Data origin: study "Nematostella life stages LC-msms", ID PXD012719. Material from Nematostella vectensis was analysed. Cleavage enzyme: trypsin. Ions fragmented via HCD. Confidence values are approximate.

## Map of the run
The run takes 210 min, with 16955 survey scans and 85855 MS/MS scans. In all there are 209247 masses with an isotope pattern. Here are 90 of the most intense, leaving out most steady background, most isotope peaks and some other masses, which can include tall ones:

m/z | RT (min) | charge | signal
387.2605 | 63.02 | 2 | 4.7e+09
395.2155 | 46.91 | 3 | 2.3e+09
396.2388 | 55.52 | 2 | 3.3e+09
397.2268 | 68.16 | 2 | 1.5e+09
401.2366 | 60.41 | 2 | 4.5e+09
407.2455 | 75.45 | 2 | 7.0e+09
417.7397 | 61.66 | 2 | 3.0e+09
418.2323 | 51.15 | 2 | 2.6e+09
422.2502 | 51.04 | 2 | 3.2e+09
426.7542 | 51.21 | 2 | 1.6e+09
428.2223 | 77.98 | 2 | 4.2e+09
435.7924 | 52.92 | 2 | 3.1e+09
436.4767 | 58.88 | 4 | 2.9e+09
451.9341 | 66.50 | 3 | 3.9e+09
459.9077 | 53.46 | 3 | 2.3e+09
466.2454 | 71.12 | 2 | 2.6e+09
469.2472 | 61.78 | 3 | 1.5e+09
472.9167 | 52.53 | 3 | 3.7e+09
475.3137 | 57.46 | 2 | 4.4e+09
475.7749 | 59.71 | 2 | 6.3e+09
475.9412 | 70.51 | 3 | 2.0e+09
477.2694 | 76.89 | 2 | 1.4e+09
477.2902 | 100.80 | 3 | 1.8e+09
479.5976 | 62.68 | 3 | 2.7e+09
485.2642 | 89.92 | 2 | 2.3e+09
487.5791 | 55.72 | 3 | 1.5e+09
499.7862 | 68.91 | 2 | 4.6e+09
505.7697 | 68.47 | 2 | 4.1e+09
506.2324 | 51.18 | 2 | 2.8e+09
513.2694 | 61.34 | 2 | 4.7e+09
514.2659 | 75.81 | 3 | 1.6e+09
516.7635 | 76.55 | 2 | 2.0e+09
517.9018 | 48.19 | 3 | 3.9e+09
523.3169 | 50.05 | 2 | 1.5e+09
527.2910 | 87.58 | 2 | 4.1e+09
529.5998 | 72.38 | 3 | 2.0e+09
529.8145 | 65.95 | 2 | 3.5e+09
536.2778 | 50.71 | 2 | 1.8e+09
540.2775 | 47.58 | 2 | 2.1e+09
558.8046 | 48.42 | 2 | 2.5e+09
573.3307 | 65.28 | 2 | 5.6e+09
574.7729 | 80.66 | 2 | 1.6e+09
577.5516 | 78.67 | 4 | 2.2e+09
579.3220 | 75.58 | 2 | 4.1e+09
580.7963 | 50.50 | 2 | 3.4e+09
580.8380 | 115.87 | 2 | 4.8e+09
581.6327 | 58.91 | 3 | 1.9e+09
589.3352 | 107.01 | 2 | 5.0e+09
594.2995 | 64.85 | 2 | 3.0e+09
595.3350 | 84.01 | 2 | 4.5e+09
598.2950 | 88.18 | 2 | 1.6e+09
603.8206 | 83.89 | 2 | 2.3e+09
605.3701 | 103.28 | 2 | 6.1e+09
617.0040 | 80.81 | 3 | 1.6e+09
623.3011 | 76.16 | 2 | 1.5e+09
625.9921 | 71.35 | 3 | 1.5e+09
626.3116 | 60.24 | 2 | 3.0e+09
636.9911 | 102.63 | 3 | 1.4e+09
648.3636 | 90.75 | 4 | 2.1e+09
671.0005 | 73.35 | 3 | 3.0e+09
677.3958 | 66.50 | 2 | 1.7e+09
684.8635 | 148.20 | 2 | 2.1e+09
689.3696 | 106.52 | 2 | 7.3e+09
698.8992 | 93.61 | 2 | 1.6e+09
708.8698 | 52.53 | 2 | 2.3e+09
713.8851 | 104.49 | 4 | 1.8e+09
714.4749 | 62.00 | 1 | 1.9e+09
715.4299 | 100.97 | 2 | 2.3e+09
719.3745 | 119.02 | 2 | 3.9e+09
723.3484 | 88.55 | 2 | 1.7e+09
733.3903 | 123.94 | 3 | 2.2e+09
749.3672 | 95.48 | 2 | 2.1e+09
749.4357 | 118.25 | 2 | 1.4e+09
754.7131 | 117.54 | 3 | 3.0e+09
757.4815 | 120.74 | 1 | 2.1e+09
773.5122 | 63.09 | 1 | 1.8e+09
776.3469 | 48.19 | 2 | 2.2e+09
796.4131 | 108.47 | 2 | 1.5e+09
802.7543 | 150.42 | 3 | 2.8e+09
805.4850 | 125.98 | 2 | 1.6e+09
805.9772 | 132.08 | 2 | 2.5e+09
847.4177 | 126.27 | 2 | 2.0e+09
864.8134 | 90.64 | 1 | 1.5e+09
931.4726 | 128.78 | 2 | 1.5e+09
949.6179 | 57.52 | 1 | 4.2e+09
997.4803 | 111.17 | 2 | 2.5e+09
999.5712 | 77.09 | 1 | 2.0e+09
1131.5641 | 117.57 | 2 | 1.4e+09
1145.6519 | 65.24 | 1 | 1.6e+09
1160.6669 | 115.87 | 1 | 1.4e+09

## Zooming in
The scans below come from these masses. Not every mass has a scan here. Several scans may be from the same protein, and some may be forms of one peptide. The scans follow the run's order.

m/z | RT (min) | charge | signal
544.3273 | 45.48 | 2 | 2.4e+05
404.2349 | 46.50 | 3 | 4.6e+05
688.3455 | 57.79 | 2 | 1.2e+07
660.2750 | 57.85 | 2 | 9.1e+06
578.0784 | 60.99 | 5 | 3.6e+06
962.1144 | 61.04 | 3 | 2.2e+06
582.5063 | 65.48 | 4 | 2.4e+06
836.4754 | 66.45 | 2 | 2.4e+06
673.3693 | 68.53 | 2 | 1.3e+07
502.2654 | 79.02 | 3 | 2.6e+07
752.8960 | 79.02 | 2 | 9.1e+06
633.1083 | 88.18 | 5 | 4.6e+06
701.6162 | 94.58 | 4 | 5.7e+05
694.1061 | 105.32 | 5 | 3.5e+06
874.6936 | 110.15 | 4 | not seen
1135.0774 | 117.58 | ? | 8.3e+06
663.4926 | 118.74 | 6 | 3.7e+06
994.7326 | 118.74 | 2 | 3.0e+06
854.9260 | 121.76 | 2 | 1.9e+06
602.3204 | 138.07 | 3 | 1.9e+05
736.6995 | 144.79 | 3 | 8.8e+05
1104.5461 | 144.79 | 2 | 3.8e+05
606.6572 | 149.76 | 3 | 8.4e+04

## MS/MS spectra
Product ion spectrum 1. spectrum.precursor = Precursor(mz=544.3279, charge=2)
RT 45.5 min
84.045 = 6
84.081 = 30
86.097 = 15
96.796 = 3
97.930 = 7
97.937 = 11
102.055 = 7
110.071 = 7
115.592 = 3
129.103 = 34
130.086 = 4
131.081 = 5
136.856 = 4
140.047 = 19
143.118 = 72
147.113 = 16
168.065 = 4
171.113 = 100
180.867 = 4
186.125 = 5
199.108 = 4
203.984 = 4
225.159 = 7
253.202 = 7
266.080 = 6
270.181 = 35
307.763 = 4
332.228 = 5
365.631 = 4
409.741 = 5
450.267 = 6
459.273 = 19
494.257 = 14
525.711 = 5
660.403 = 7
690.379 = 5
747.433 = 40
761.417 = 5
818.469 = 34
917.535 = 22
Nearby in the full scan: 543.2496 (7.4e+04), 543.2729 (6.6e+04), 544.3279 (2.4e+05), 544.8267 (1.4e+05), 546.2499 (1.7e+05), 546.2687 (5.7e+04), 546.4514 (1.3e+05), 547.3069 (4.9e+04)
Likeliest peptide: AVVASGSALGKK
Confidence in the match: confident
Source protein: Adenylate kinase (NEMVEDRAFT_v1g140375, A7T0G9)
Annotation:
m/z 84.08: imm(K-NH3)
m/z 86.10: imm(L/I)
m/z 129.10: y1-H2O
m/z 130.09: y1-NH3
m/z 143.12: a2
m/z 147.11: y1
m/z 171.11: b2
m/z 186.13: int. GK
m/z 270.18: b3
m/z 332.23: y3
m/z 409.74: y9++
m/z 450.27: y10-H2O++
m/z 459.27: y10++
m/z 660.40: y7
m/z 747.43: y8
m/z 818.47: y9
m/z 917.54: y10

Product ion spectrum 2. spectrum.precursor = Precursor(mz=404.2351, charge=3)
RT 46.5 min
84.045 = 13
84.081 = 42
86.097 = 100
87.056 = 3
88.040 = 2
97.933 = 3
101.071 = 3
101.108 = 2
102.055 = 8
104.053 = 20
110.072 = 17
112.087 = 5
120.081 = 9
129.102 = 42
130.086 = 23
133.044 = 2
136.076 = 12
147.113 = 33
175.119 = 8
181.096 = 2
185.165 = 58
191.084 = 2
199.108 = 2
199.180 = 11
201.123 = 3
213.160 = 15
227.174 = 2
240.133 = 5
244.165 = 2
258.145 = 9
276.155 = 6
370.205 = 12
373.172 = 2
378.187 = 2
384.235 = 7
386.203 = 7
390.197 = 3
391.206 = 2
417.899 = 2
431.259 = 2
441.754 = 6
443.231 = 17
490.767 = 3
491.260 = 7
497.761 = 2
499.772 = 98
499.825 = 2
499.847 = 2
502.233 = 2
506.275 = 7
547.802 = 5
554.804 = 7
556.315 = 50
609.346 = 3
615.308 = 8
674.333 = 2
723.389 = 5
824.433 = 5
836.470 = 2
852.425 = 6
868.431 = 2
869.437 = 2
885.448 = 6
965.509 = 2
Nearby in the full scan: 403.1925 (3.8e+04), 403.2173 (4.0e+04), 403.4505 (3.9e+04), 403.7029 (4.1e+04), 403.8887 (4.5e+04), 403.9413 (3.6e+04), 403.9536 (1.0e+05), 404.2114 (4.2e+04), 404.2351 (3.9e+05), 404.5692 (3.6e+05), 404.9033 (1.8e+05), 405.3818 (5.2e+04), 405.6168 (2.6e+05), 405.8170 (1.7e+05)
Likeliest peptide: VLLNRPQNEK
Confidence in the match: confident
Source protein: Iodotyrosine deiodinase (v1g105379, A7S5D9)
Annotation:
m/z 84.05: imm(E-H2O)
m/z 84.08: imm(K-NH3)
m/z 86.10: imm(L/I)
m/z 87.06: imm(N)
m/z 101.07: imm(Q)
m/z 101.11: imm(K)
m/z 102.06: imm(E)
m/z 112.09: imm(R-NH3)
m/z 129.10: y1-H2O
m/z 130.09: y1-NH3
m/z 147.11: y1
m/z 185.17: a2
m/z 199.18: int. LL-CO
m/z 213.16: b2
m/z 227.17: int. LL
m/z 258.15: y2-H2O
m/z 276.16: y2
m/z 373.17: y3-NH3
m/z 384.24: int. LNR
m/z 386.20: y6++
m/z 390.20: y3
m/z 443.23: y7++
m/z 490.77: y8-H2O++
m/z 491.26: y8-NH3++
m/z 499.77: y8++
m/z 547.80: y9-NH3++
m/z 556.32: y9++
m/z 615.31: y5
m/z 868.43: y7-NH3
m/z 869.44: y7-NH3 13C
m/z 885.45: y7

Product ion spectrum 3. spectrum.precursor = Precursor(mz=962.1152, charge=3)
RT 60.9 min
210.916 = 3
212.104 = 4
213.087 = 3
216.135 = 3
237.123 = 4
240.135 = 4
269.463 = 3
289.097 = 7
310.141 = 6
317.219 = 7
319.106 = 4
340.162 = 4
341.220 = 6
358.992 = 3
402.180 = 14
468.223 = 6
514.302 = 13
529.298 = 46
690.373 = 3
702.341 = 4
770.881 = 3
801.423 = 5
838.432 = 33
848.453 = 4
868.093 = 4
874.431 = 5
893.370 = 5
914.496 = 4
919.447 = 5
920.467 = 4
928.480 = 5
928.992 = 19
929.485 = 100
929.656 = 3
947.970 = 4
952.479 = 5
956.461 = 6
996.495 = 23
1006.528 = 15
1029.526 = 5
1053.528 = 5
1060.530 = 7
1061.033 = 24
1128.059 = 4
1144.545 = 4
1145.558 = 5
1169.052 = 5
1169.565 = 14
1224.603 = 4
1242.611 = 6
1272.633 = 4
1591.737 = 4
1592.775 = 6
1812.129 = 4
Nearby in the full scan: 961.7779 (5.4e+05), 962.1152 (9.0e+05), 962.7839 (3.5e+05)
Likeliest peptide: TYHTEFNPPKEHMKDDITGEPLER
Confidence in the match: probable
Source protein: Adenylate kinase (NEMVEDRAFT_v1g140375, A7T0G9)
Annotation:
m/z 237.12: a2
m/z 402.18: b3
m/z 514.30: y4
m/z 702.34: y12++
m/z 770.88: y13++
m/z 801.42: y7
m/z 893.37: b7
m/z 914.50: y8
m/z 947.97: y16++
m/z 956.46: p-NH3+++
m/z 996.50: y17++
m/z 1029.53: y9
m/z 1053.53: y18++
m/z 1144.55: y10
m/z 1145.56: y10 13C
m/z 1272.63: y11

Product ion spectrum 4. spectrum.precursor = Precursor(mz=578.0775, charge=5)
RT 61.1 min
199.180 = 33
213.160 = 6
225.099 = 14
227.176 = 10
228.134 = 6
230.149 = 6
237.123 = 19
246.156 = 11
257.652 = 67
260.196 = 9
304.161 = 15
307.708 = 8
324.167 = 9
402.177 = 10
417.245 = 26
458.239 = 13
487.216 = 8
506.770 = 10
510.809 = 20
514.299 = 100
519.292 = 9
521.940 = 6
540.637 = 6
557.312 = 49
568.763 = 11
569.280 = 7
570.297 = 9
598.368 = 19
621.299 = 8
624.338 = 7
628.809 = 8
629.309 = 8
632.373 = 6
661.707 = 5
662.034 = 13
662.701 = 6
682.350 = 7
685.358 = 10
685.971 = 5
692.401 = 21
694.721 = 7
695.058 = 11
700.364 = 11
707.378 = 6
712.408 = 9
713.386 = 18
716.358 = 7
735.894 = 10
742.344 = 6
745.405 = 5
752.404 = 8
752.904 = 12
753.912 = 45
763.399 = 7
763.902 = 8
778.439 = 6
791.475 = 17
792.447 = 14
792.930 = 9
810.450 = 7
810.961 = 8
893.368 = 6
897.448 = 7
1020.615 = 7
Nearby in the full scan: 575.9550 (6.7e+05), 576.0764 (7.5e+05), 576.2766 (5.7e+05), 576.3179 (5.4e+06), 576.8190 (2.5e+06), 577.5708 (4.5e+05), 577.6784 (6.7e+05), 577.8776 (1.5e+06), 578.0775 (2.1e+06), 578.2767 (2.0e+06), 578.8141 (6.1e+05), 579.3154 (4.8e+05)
Likeliest peptide: TYHTEFNPPKEHMKDDITGEPLER selected as M+2
Confidence in the match: probable
Source protein: Adenylate kinase (NEMVEDRAFT_v1g140375, A7T0G9)
Annotation:
m/z 237.12: a2
m/z 257.65: y4++
m/z 304.16: y2
m/z 402.18: b3
m/z 417.25: y3
m/z 514.30: y4
m/z 682.35: y6-H2O
m/z 700.36: y6

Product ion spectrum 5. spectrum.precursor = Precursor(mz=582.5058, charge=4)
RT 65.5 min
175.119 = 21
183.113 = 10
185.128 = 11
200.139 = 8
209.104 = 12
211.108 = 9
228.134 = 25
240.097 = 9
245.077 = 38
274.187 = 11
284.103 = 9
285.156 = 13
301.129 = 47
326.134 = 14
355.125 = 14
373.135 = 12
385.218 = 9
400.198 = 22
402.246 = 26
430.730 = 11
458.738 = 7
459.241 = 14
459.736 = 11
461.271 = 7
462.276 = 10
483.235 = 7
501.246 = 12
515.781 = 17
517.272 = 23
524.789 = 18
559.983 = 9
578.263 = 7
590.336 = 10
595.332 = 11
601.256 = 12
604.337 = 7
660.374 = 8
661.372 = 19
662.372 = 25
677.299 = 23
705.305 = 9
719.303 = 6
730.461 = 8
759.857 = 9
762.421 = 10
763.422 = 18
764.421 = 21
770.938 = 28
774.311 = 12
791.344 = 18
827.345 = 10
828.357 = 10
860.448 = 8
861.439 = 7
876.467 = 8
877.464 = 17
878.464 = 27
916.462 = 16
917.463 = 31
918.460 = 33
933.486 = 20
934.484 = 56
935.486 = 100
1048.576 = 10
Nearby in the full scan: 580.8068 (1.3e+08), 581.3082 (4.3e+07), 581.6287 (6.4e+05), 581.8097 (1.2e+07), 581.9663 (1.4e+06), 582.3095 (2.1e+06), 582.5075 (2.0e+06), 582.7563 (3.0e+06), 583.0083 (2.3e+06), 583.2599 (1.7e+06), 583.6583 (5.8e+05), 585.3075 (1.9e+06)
Likeliest peptide: YHVTYDDGDKGWVNC(cam)DQVR
Confidence in the match: probable
Source protein: Tudor domain-containing protein (NEMVEDRAFT_v1g248415, A7T0X8)
Annotation:
m/z 175.12: y1
m/z 274.19: y2
m/z 301.13: b2
m/z 385.22: y3-NH3
m/z 400.20: b3
m/z 402.25: y3
m/z 483.24: b4-H2O
m/z 501.25: b4
m/z 517.27: y4
m/z 677.30: y5
m/z 719.30: b12++
m/z 791.34: y6

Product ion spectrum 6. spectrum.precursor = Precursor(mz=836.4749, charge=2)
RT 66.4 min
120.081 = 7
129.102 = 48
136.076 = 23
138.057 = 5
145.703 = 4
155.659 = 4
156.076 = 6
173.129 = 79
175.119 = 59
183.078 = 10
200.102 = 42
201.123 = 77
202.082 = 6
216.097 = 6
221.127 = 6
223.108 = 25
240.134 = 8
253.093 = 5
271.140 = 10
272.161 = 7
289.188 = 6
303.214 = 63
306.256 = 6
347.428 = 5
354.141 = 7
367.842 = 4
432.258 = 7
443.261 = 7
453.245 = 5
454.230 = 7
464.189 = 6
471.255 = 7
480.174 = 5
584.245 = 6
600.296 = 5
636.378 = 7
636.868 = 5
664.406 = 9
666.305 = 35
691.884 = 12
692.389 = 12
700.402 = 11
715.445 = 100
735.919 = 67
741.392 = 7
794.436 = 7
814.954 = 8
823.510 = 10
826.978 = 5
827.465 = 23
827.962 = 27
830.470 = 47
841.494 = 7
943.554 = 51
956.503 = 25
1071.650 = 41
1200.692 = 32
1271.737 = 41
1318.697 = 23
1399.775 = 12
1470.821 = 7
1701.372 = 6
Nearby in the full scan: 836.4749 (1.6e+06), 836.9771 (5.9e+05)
Likeliest peptide: TVAQAEKLDGLLEKR selected as M+1
Confidence in the match: confident
Source protein: Adenylate kinase (NEMVEDRAFT_v1g140375, A7T0G9)
Annotation:
m/z 173.13: a2
m/z 175.12: y1
m/z 200.10: int. AQ
m/z 201.12: b2
m/z 271.14: int. AQA
m/z 272.16: b3
m/z 303.21: y2
m/z 432.26: y3
m/z 443.26: a5
m/z 453.25: b5-H2O
m/z 454.23: b5-NH3
m/z 471.26: b5
m/z 600.30: b6
m/z 636.38: y11++
m/z 691.88: y12-NH3++
m/z 692.39: y12-NH3++ 13C
m/z 700.40: y12++
m/z 715.45: y6
m/z 735.92: y13++
m/z 826.98: p-H2O++
m/z 827.47: p-NH3++
m/z 827.96: p-NH3++ 13C
m/z 830.47: y7
m/z 943.55: y8
m/z 956.50: b9
m/z 1071.65: y9
m/z 1200.69: y10
m/z 1271.74: y11
m/z 1399.78: y12
m/z 1470.82: y13

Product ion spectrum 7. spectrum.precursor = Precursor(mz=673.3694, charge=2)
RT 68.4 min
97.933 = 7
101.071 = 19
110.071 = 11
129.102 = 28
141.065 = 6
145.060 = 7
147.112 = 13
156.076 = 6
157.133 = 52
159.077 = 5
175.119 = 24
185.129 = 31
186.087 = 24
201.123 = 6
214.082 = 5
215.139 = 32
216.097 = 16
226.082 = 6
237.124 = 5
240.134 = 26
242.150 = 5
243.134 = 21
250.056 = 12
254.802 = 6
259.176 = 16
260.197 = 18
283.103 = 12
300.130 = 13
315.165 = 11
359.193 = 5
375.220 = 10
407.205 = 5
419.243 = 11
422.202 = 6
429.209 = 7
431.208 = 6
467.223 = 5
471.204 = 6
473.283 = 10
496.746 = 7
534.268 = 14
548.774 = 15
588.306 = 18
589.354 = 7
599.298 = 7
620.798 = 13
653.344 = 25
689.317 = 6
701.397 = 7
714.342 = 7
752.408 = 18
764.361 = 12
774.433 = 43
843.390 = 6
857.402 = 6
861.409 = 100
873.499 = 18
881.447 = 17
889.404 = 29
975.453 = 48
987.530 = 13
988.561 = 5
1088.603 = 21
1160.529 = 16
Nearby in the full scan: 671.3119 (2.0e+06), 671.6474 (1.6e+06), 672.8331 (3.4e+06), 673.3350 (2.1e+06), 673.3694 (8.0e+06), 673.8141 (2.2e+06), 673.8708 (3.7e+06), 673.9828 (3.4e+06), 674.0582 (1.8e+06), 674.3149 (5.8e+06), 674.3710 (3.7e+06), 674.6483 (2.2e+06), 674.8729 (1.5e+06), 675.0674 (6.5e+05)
Likeliest peptide: GTVTNVGQTIDIK
Confidence in the match: confident
Source protein: Tudor domain-containing protein (NEMVEDRAFT_v1g248415, A7T0X8)
Annotation:
m/z 101.07: imm(Q)
m/z 129.10: y1-H2O
m/z 141.07: b2-H2O
m/z 147.11: y1
m/z 159.08: b2
m/z 240.13: b3-H2O
m/z 260.20: y2
m/z 359.19: b4
m/z 375.22: y3
m/z 589.35: y5
m/z 774.43: y7
m/z 873.50: y8
m/z 987.53: y9
m/z 1088.60: y10

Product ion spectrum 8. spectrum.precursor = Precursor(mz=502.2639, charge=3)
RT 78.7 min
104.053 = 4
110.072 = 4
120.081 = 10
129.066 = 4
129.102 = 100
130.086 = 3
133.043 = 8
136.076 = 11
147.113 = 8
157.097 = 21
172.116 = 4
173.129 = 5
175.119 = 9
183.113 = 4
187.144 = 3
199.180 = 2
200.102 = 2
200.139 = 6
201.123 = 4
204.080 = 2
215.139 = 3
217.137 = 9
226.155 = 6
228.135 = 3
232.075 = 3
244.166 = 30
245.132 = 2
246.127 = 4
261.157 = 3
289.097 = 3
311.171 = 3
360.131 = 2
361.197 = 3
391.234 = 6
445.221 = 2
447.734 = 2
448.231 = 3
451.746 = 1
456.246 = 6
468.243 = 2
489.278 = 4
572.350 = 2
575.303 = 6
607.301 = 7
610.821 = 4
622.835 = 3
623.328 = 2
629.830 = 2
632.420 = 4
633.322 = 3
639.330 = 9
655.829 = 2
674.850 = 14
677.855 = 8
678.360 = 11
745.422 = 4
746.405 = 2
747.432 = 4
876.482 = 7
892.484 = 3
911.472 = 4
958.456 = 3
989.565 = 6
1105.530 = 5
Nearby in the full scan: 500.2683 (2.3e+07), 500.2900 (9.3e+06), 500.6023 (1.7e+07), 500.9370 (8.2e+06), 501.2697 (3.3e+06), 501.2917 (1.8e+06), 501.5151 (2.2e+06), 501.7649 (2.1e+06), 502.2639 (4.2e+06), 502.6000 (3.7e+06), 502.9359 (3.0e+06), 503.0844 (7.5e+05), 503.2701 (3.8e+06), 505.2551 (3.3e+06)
Likeliest peptide: GVAGAC(cam)LEDKLFPK
Confidence in the match: confident
Source protein: phosphoenolpyruvate mutase (NEMVEDRAFT_v1g189422, A7SG07)
Annotation:
m/z 120.08: imm(F)
m/z 129.07: int. AG
m/z 129.10: a2
m/z 130.09: y1-NH3
m/z 133.04: imm(C(cam))
m/z 147.11: y1
m/z 157.10: b2
m/z 200.10: int. AGA
m/z 200.14: a3
m/z 204.08: int. AC(cam)-CO
m/z 226.16: y2-H2O
m/z 228.14: b3
m/z 232.08: int. AC(cam)
m/z 244.17: y2
m/z 289.10: int. GAC(cam)
m/z 360.13: int. AGAC(cam)
m/z 391.23: y3
m/z 575.30: y9++
m/z 610.82: y10++
m/z 639.33: y11++
m/z 674.85: y12++
m/z 876.48: y7
m/z 989.57: y8

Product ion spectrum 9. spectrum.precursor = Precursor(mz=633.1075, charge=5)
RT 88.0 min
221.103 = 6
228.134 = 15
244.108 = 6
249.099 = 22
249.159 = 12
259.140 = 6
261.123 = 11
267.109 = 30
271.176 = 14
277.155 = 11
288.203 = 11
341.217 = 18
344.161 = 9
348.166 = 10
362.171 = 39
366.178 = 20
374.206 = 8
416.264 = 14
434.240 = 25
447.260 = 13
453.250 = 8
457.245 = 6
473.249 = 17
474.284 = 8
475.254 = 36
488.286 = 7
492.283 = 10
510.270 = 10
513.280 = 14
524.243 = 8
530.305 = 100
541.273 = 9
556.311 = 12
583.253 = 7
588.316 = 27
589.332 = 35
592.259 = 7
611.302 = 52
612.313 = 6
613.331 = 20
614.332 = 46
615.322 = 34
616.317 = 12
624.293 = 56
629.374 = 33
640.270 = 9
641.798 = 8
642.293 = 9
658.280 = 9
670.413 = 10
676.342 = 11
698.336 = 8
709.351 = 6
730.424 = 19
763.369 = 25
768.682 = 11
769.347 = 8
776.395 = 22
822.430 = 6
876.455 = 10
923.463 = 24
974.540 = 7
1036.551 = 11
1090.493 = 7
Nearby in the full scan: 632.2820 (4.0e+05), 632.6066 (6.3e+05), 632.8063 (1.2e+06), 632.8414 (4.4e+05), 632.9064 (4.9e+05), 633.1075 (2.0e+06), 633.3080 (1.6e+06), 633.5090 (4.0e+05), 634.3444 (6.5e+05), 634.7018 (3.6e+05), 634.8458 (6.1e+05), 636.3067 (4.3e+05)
Likeliest peptide: EHVYEPQYHVIYDDGDKGWVTVNQLR selected as M+1
Confidence in the match: probable
Source protein: Tudor domain-containing protein (NEMVEDRAFT_v1g248415, A7T0X8)
Annotation:
m/z 249.10: b2-H2O
m/z 267.11: b2
m/z 271.18: y2-NH3
m/z 288.20: y2
m/z 348.17: b3-H2O
m/z 366.18: b3
m/z 416.26: y3
m/z 513.28: y4-NH3
m/z 530.31: y4
m/z 583.25: b9-H2O++
m/z 592.26: b9++
m/z 629.37: y5
m/z 640.27: b5-H2O
m/z 641.80: b10++
m/z 658.28: b5
m/z 698.34: b11++
m/z 730.42: y6

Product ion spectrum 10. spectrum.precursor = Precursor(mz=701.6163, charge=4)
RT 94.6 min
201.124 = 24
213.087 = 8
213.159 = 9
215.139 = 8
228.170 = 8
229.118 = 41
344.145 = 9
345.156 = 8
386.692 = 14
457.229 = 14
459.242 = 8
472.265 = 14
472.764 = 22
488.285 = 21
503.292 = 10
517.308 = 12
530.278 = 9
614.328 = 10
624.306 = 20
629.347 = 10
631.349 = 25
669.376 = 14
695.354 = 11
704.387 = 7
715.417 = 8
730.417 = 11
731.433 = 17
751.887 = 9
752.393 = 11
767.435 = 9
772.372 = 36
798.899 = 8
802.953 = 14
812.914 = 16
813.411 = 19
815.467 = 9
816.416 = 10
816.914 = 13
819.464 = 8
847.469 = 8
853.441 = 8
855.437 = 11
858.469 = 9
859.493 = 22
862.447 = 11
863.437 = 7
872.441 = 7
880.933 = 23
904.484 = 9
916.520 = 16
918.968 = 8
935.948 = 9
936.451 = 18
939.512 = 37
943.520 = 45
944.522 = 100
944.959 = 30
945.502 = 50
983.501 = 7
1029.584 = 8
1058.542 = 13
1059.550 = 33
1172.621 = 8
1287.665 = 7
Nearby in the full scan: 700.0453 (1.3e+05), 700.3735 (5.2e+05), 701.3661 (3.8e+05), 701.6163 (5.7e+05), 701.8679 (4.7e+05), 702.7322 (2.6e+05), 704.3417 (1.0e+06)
Likeliest peptide: AWNNQGPVVIVPTKYYTVPTDHFR selected as M+1
Confidence in the match: possible
Source protein: phosphoenolpyruvate mutase (NEMVEDRAFT_v1g189422, A7SG07), if the peptide is right
Annotation:
m/z 386.69: y6++
m/z 459.24: y3
m/z 772.37: y6
m/z 812.91: y13++
m/z 813.41: y13++ 13C
m/z 853.44: y7-H2O
m/z 862.45: y14++
m/z 918.97: y15++
m/z 1172.62: b21++

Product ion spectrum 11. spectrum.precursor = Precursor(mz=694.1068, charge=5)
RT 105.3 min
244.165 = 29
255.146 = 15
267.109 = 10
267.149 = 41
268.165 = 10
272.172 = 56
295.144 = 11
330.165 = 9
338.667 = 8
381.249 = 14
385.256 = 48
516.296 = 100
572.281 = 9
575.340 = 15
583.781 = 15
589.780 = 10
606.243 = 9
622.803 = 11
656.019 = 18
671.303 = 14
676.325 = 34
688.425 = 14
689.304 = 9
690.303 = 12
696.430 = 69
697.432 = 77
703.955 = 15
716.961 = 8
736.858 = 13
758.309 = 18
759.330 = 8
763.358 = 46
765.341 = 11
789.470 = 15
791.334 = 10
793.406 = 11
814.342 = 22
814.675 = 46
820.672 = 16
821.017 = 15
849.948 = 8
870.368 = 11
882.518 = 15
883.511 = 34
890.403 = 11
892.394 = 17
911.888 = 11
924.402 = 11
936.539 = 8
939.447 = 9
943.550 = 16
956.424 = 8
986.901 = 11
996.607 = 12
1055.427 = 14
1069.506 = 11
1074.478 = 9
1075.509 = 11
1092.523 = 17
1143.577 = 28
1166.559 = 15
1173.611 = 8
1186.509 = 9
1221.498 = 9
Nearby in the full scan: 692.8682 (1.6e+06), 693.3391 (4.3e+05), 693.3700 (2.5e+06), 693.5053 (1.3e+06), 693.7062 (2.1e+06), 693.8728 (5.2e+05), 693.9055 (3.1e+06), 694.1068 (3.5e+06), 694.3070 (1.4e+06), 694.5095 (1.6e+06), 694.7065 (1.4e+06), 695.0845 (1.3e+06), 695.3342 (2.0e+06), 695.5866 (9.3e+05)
Likeliest peptide: FFDNYC(cam)HFYIHESPDHYVSLESC(cam)MLPR selected as M+3
Confidence in the match: probable
Source protein: Tudor domain-containing protein (NEMVEDRAFT_v1g248415, A7T0X8)
Annotation:
m/z 255.15: y2-NH3
m/z 267.15: a2
m/z 272.17: y2
m/z 295.14: b2
m/z 330.17: int. SLE
m/z 338.67: y5++
m/z 385.26: y3
m/z 516.30: y4
m/z 676.33: y5
m/z 703.96: b16+++
m/z 758.31: b17+++
m/z 763.36: y6
m/z 791.33: b18+++
m/z 892.39: y7
m/z 986.90: b15++
m/z 1055.43: b16++
m/z 1092.52: y9
m/z 1221.50: b19-NH3++

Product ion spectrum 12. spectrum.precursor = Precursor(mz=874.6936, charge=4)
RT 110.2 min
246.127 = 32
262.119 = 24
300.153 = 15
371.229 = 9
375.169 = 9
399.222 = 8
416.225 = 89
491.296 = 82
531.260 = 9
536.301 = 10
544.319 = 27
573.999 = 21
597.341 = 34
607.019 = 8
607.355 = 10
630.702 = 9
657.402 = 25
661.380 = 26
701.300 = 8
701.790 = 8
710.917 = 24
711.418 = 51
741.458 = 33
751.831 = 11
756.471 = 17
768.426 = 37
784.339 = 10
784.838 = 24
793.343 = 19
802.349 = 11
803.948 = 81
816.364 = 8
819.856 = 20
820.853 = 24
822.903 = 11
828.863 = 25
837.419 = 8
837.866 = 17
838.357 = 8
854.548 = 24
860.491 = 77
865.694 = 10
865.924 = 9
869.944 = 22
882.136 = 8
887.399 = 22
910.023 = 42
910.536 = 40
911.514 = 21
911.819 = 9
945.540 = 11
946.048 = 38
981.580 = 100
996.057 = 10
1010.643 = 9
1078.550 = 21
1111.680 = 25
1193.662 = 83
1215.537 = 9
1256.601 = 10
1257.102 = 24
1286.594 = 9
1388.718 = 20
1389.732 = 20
Likeliest peptide: FNDGDTISHDIADTTAVLADVKPDPQVLKPGSR selected as M+3
Confidence in the match: confident
Source protein: Tudor domain-containing protein (NEMVEDRAFT_v1g248415, A7T0X8)
Annotation:
m/z 262.12: b2
m/z 300.15: int. DIA
m/z 399.22: int. VLAD
m/z 416.23: y4
m/z 491.30: y9++
m/z 536.30: y15+++
m/z 544.32: y5
m/z 574.00: y16+++
m/z 597.34: y11++
m/z 607.02: y17+++
m/z 607.36: y17+++ 13C
m/z 630.70: y18+++
m/z 657.40: y6
m/z 661.38: y12++
m/z 701.30: b13++
m/z 710.92: y13++
m/z 711.42: y13++ 13C
m/z 751.83: b14++
m/z 756.47: y7
m/z 768.43: y14++
m/z 793.34: b15-H2O++
m/z 802.35: b15++
m/z 803.95: y15++
m/z 828.86: b16-H2O++
m/z 837.87: b16++
m/z 860.49: y16++
m/z 887.40: b17++
m/z 910.02: y17++
m/z 945.54: y18++
m/z 946.05: y18++ 13C
m/z 981.58: y9
m/z 996.06: y19++
m/z 1193.66: y11
m/z 1215.54: b11
m/z 1256.60: b24++
m/z 1257.10: b24++ 13C

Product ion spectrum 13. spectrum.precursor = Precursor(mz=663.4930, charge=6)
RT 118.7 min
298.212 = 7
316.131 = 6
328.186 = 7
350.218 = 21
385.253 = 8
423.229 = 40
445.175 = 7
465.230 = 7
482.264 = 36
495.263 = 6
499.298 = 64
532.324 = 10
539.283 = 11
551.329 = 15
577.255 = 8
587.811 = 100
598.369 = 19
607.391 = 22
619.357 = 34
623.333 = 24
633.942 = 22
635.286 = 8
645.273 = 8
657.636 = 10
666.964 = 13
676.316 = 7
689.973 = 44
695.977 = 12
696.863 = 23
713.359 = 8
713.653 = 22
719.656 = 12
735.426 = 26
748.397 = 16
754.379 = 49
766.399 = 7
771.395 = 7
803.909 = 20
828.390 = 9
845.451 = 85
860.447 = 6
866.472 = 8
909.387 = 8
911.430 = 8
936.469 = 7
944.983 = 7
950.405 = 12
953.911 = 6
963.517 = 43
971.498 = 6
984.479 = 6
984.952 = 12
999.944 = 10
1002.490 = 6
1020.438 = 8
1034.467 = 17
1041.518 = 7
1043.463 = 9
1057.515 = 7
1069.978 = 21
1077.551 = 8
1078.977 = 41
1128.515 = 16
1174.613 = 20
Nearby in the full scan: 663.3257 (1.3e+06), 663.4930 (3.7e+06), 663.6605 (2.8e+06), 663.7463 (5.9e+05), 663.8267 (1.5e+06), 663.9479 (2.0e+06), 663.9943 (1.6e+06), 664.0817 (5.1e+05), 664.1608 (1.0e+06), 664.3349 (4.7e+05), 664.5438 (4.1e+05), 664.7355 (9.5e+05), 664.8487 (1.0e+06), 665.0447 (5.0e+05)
Likeliest peptide: IHVTFDDGDKVSHDMSDVSAVLVDFAPNPMHVPVGAR selected as M+1
Confidence in the match: confident
Source protein: Tudor domain-containing protein (NEMVEDRAFT_v1g248415, A7T0X8)
Annotation:
m/z 328.19: int. LVD
m/z 350.22: b3
m/z 465.23: int. PMHV
m/z 482.26: y9++
m/z 499.30: y5
m/z 539.28: y10++
m/z 577.26: int. PNPMH
m/z 587.81: y11++
m/z 598.37: y6
m/z 623.33: y12++
m/z 633.94: b17+++
m/z 666.96: b18+++
m/z 695.98: b19+++
m/z 696.86: y13++
m/z 713.36: b6
m/z 719.66: b20+++
m/z 735.43: y7
m/z 754.38: y14++
m/z 803.91: y15++
m/z 828.39: b7
m/z 860.45: y16++
m/z 866.47: y8
m/z 950.41: b17++
m/z 963.52: y9
m/z 999.94: b18++
m/z 1034.47: b19-H2O++
m/z 1043.46: b19++
m/z 1069.98: b20-H2O++
m/z 1077.55: y10
m/z 1078.98: b20++
m/z 1128.52: b10
m/z 1174.61: y11

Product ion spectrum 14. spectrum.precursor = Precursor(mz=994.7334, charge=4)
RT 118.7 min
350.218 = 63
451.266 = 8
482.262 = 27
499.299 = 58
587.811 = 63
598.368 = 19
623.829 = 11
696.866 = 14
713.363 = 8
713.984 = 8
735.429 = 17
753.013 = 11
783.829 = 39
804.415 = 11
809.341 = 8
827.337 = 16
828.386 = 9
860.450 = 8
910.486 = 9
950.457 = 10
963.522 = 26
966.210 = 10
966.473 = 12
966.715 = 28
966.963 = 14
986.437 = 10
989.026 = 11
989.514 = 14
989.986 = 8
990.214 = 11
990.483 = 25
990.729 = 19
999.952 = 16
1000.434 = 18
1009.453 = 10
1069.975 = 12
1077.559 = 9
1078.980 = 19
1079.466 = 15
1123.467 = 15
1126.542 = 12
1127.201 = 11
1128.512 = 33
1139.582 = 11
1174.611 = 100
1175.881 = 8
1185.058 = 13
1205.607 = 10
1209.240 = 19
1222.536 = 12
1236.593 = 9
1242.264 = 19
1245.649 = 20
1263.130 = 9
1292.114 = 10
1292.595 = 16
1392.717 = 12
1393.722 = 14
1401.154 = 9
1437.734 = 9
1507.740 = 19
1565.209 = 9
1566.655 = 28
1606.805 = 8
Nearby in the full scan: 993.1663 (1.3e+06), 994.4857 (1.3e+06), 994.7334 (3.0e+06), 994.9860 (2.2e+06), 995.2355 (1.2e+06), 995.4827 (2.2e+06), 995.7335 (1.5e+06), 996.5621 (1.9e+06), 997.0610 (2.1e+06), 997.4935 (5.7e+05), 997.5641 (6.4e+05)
Likeliest peptide: IHVTFDDGDKVSHDMSDVSAVLVDFAPNPMHVPVGAR selected as M+1
Confidence in the match: confident
Source protein: Tudor domain-containing protein (NEMVEDRAFT_v1g248415, A7T0X8)
Annotation:
m/z 350.22: b3
m/z 451.27: b4
m/z 482.26: y9++
m/z 499.30: y5
m/z 587.81: y11++
m/z 598.37: y6
m/z 696.87: y13++
m/z 713.36: b6
m/z 735.43: y7
m/z 828.39: b7
m/z 860.45: y16++
m/z 963.52: y9
m/z 966.21: y36++++
m/z 989.03: y19++
m/z 989.99: p-H2O++++
m/z 990.21: p-NH3++++
m/z 999.95: b18++
m/z 1000.43: b9
m/z 1069.98: b20-H2O++
m/z 1077.56: y10
m/z 1078.98: b20++
m/z 1139.58: y22++
m/z 1174.61: y11
m/z 1185.06: b22++
m/z 1209.24: y34+++
m/z 1242.26: y35+++
m/z 1245.65: y12
m/z 1292.11: b24++
m/z 1392.72: y13
m/z 1393.72: y13 13C
m/z 1401.15: b26++
m/z 1507.74: y14
m/z 1606.81: y15

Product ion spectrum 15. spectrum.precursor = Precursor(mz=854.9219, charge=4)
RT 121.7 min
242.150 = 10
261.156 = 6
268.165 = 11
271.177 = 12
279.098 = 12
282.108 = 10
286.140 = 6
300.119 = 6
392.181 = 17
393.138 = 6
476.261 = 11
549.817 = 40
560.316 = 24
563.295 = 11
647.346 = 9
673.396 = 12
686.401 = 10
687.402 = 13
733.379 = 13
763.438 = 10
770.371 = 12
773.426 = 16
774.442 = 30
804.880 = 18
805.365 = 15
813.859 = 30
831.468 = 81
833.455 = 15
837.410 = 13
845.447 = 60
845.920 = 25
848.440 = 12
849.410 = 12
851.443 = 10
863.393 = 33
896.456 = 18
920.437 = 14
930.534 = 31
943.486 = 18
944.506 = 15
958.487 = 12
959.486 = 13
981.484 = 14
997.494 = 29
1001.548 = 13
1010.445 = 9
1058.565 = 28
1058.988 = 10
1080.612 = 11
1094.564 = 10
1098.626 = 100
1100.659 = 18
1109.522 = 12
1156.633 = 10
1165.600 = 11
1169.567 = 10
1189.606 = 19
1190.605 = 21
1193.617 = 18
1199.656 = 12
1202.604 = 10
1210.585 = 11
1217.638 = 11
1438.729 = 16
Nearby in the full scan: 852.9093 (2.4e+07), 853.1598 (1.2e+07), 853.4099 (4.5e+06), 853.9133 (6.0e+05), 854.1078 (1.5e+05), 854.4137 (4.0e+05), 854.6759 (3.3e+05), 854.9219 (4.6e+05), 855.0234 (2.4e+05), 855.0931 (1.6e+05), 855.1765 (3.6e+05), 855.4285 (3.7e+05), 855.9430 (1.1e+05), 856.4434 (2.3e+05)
Likeliest peptide: FDDGDTIQHAPSDVGAVIYDVTPAVGTIQVASR selected as M+2
Confidence in the match: probable
Source protein: Tudor domain-containing protein (NEMVEDRAFT_v1g248415, A7T0X8)
Annotation:
m/z 242.15: int. IQ
m/z 268.17: int. PAV
m/z 279.10: int. YD
m/z 282.11: int. PSD-H2O
m/z 300.12: int. PSD
m/z 392.18: int. IYD
m/z 549.82: y11++
m/z 560.32: y5
m/z 673.40: y6
m/z 774.44: y7
m/z 813.86: b16++
m/z 831.47: y8
m/z 845.45: y16++
m/z 863.39: b17++
m/z 930.53: y9
m/z 1058.99: b20++
m/z 1080.61: y11-H2O
m/z 1098.63: y11
m/z 1193.62: y24++
m/z 1199.66: y12

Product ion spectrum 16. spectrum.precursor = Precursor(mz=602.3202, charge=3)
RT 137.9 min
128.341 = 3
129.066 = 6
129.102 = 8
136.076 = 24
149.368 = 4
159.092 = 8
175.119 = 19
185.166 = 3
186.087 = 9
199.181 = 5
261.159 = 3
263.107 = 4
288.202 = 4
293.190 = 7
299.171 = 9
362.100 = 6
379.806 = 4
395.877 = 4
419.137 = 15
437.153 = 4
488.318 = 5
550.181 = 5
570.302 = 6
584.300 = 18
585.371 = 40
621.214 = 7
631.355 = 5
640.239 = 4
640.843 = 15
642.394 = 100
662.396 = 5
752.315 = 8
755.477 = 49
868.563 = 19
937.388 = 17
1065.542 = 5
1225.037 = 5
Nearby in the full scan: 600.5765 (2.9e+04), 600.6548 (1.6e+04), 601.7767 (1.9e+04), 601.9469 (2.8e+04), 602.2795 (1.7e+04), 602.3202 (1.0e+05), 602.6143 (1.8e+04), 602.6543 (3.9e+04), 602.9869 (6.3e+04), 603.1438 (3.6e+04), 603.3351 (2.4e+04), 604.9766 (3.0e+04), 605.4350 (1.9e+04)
Likeliest peptide: EC(cam)FMALGQLLGPSILR
Confidence in the match: confident
Source protein: Uncharacterized protein (NEMVEDRAFT_v1g222046, A7T431)
Annotation:
m/z 175.12: y1
m/z 186.09: int. GQ
m/z 288.20: y2
m/z 293.19: y5++
m/z 299.17: int. LGQ
m/z 419.14: b3-H2O
m/z 437.15: b3
m/z 488.32: y4
m/z 550.18: b4-H2O
m/z 585.37: y5
m/z 621.21: b5-H2O
m/z 642.39: y6
m/z 752.32: b6
m/z 755.48: y7
m/z 868.56: y8
m/z 937.39: b8

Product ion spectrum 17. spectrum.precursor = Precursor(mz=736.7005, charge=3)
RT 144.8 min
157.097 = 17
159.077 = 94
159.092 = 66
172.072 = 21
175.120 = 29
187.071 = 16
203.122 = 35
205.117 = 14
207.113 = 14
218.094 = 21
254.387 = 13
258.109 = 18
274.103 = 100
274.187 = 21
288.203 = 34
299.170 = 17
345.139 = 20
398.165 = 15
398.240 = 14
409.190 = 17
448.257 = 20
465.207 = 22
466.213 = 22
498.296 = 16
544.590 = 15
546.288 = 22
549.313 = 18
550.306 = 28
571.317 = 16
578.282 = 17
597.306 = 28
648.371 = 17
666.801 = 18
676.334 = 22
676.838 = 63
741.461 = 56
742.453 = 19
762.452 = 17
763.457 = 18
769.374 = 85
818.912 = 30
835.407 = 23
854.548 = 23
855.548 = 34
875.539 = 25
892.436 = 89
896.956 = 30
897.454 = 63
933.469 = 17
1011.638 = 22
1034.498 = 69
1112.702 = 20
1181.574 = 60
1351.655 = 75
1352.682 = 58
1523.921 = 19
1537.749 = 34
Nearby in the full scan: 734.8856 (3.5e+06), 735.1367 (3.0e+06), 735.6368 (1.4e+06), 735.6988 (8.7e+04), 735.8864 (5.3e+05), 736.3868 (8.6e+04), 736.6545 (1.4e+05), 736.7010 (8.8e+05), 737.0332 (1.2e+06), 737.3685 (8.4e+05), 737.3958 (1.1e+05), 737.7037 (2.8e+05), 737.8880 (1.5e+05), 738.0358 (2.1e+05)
Likeliest peptide: SADAAGVVWGLFNDMKEELR
Confidence in the match: probable
Source protein: Uncharacterized protein (NEMVEDRAFT_v1g248894, A8DVA3)
Annotation:
m/z 157.10: int. GV
m/z 159.08: b2
m/z 159.09: imm(W)
m/z 175.12: y1
m/z 187.07: int. AD
m/z 258.11: int. ADA
m/z 274.10: b3
m/z 288.20: y2
m/z 299.17: int. AAGV
m/z 345.14: b4
m/z 398.17: b5-H2O
m/z 546.29: y4
m/z 676.33: y11++
m/z 769.37: y12++
m/z 818.91: y13++
m/z 896.96: y15++
m/z 897.45: y15++ 13C
m/z 1034.50: y8
m/z 1181.57: y9
m/z 1351.66: y11
m/z 1537.75: y12

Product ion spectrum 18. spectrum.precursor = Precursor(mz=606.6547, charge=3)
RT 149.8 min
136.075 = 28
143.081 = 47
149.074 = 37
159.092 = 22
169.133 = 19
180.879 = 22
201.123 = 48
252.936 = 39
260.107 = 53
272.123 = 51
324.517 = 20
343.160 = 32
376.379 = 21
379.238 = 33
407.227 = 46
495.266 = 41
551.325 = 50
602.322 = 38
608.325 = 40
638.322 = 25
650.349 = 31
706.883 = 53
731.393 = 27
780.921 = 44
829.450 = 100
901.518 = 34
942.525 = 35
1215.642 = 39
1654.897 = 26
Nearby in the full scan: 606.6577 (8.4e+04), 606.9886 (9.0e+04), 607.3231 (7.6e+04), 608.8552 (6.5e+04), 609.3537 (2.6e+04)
Likeliest peptide: (carb)-VEAFIAGWGLDEALKR
Confidence in the match: unlikely
Source protein: phosphoenolpyruvate mutase (NEMVEDRAFT_v1g189422, A7SG07), if the peptide is right
Annotation:
m/z 143.08: b1
m/z 159.09: imm(W)
m/z 272.12: b2
m/z 343.16: b3
m/z 608.33: y11++
m/z 731.39: y6
m/z 901.52: y8
m/z 1215.64: y11

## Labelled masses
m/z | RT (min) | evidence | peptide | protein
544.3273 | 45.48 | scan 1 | AVVASGSALGKK | Adenylate kinase (A7T0G9)
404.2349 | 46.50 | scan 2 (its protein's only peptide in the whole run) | VLLNRPQNEK | v1g105379 (rests on one peptide)
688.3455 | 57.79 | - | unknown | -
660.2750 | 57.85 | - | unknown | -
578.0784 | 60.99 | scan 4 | TYHTEFNPPKEHMKDDITGEPLER selected as M+2 | Adenylate kinase (A7T0G9)
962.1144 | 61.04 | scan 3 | TYHTEFNPPKEHMKDDITGEPLER | Adenylate kinase (A7T0G9)
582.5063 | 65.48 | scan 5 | YHVTYDDGDKGWVNC(cam)DQVR | Tudor domain-containing protein (A7T0X8)
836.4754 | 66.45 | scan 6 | TVAQAEKLDGLLEKR selected as M+1 | Adenylate kinase (A7T0G9)
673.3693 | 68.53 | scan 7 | GTVTNVGQTIDIK | Tudor domain-containing protein (A7T0X8)
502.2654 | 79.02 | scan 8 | GVAGAC(cam)LEDKLFPK | phosphoenolpyruvate mutase (A7SG07)
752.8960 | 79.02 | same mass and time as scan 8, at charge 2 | GVAGAC(cam)LEDKLFPK | phosphoenolpyruvate mutase (A7SG07)
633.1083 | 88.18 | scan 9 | EHVYEPQYHVIYDDGDKGWVTVNQLR selected as M+1 | Tudor domain-containing protein (A7T0X8)
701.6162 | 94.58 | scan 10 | AWNNQGPVVIVPTKYYTVPTDHFR selected as M+1 (uncertain) | phosphoenolpyruvate mutase (A7SG07), if the peptide is right
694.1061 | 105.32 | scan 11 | FFDNYC(cam)HFYIHESPDHYVSLESC(cam)MLPR selected as M+3 | Tudor domain-containing protein (A7T0X8)
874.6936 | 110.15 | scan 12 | FNDGDTISHDIADTTAVLADVKPDPQVLKPGSR selected as M+3 | Tudor domain-containing protein (A7T0X8)
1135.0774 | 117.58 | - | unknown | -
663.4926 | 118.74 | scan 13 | IHVTFDDGDKVSHDMSDVSAVLVDFAPNPMHVPVGAR selected as M+1 | Tudor domain-containing protein (A7T0X8)
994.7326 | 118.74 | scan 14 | IHVTFDDGDKVSHDMSDVSAVLVDFAPNPMHVPVGAR selected as M+1 | Tudor domain-containing protein (A7T0X8)
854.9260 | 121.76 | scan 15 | FDDGDTIQHAPSDVGAVIYDVTPAVGTIQVASR selected as M+2 | Tudor domain-containing protein (A7T0X8)
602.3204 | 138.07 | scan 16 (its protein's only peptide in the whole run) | EC(cam)FMALGQLLGPSILR | Uncharacterized protein (A7T431) (rests on one peptide)
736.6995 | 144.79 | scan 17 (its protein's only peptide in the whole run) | SADAAGVVWGLFNDMKEELR | Uncharacterized protein (A8DVA3) (rests on one peptide)
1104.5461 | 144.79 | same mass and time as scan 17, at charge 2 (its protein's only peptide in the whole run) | SADAAGVVWGLFNDMKEELR | Uncharacterized protein (A8DVA3) (rests on one peptide)
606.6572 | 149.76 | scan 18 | (carb)-VEAFIAGWGLDEALKR (only a guess) | phosphoenolpyruvate mutase (A7SG07), if the peptide is right

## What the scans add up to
- Scans 1, 3, 4 and 6: 3 peptides of Adenylate kinase (NEMVEDRAFT_v1g140375, A7T0G9). These scans cover residues 50-61, 102-116 and 149-172 of its 236 residues.
- Scans 5, 7, 9, 11, 12, 13, 14 and 15: 7 peptides of Tudor domain-containing protein (NEMVEDRAFT_v1g248415, A7T0X8). These scans cover residues 81-113, 193-238, 320-356, 385-403, 495-520 and 566-592 of its 747 residues.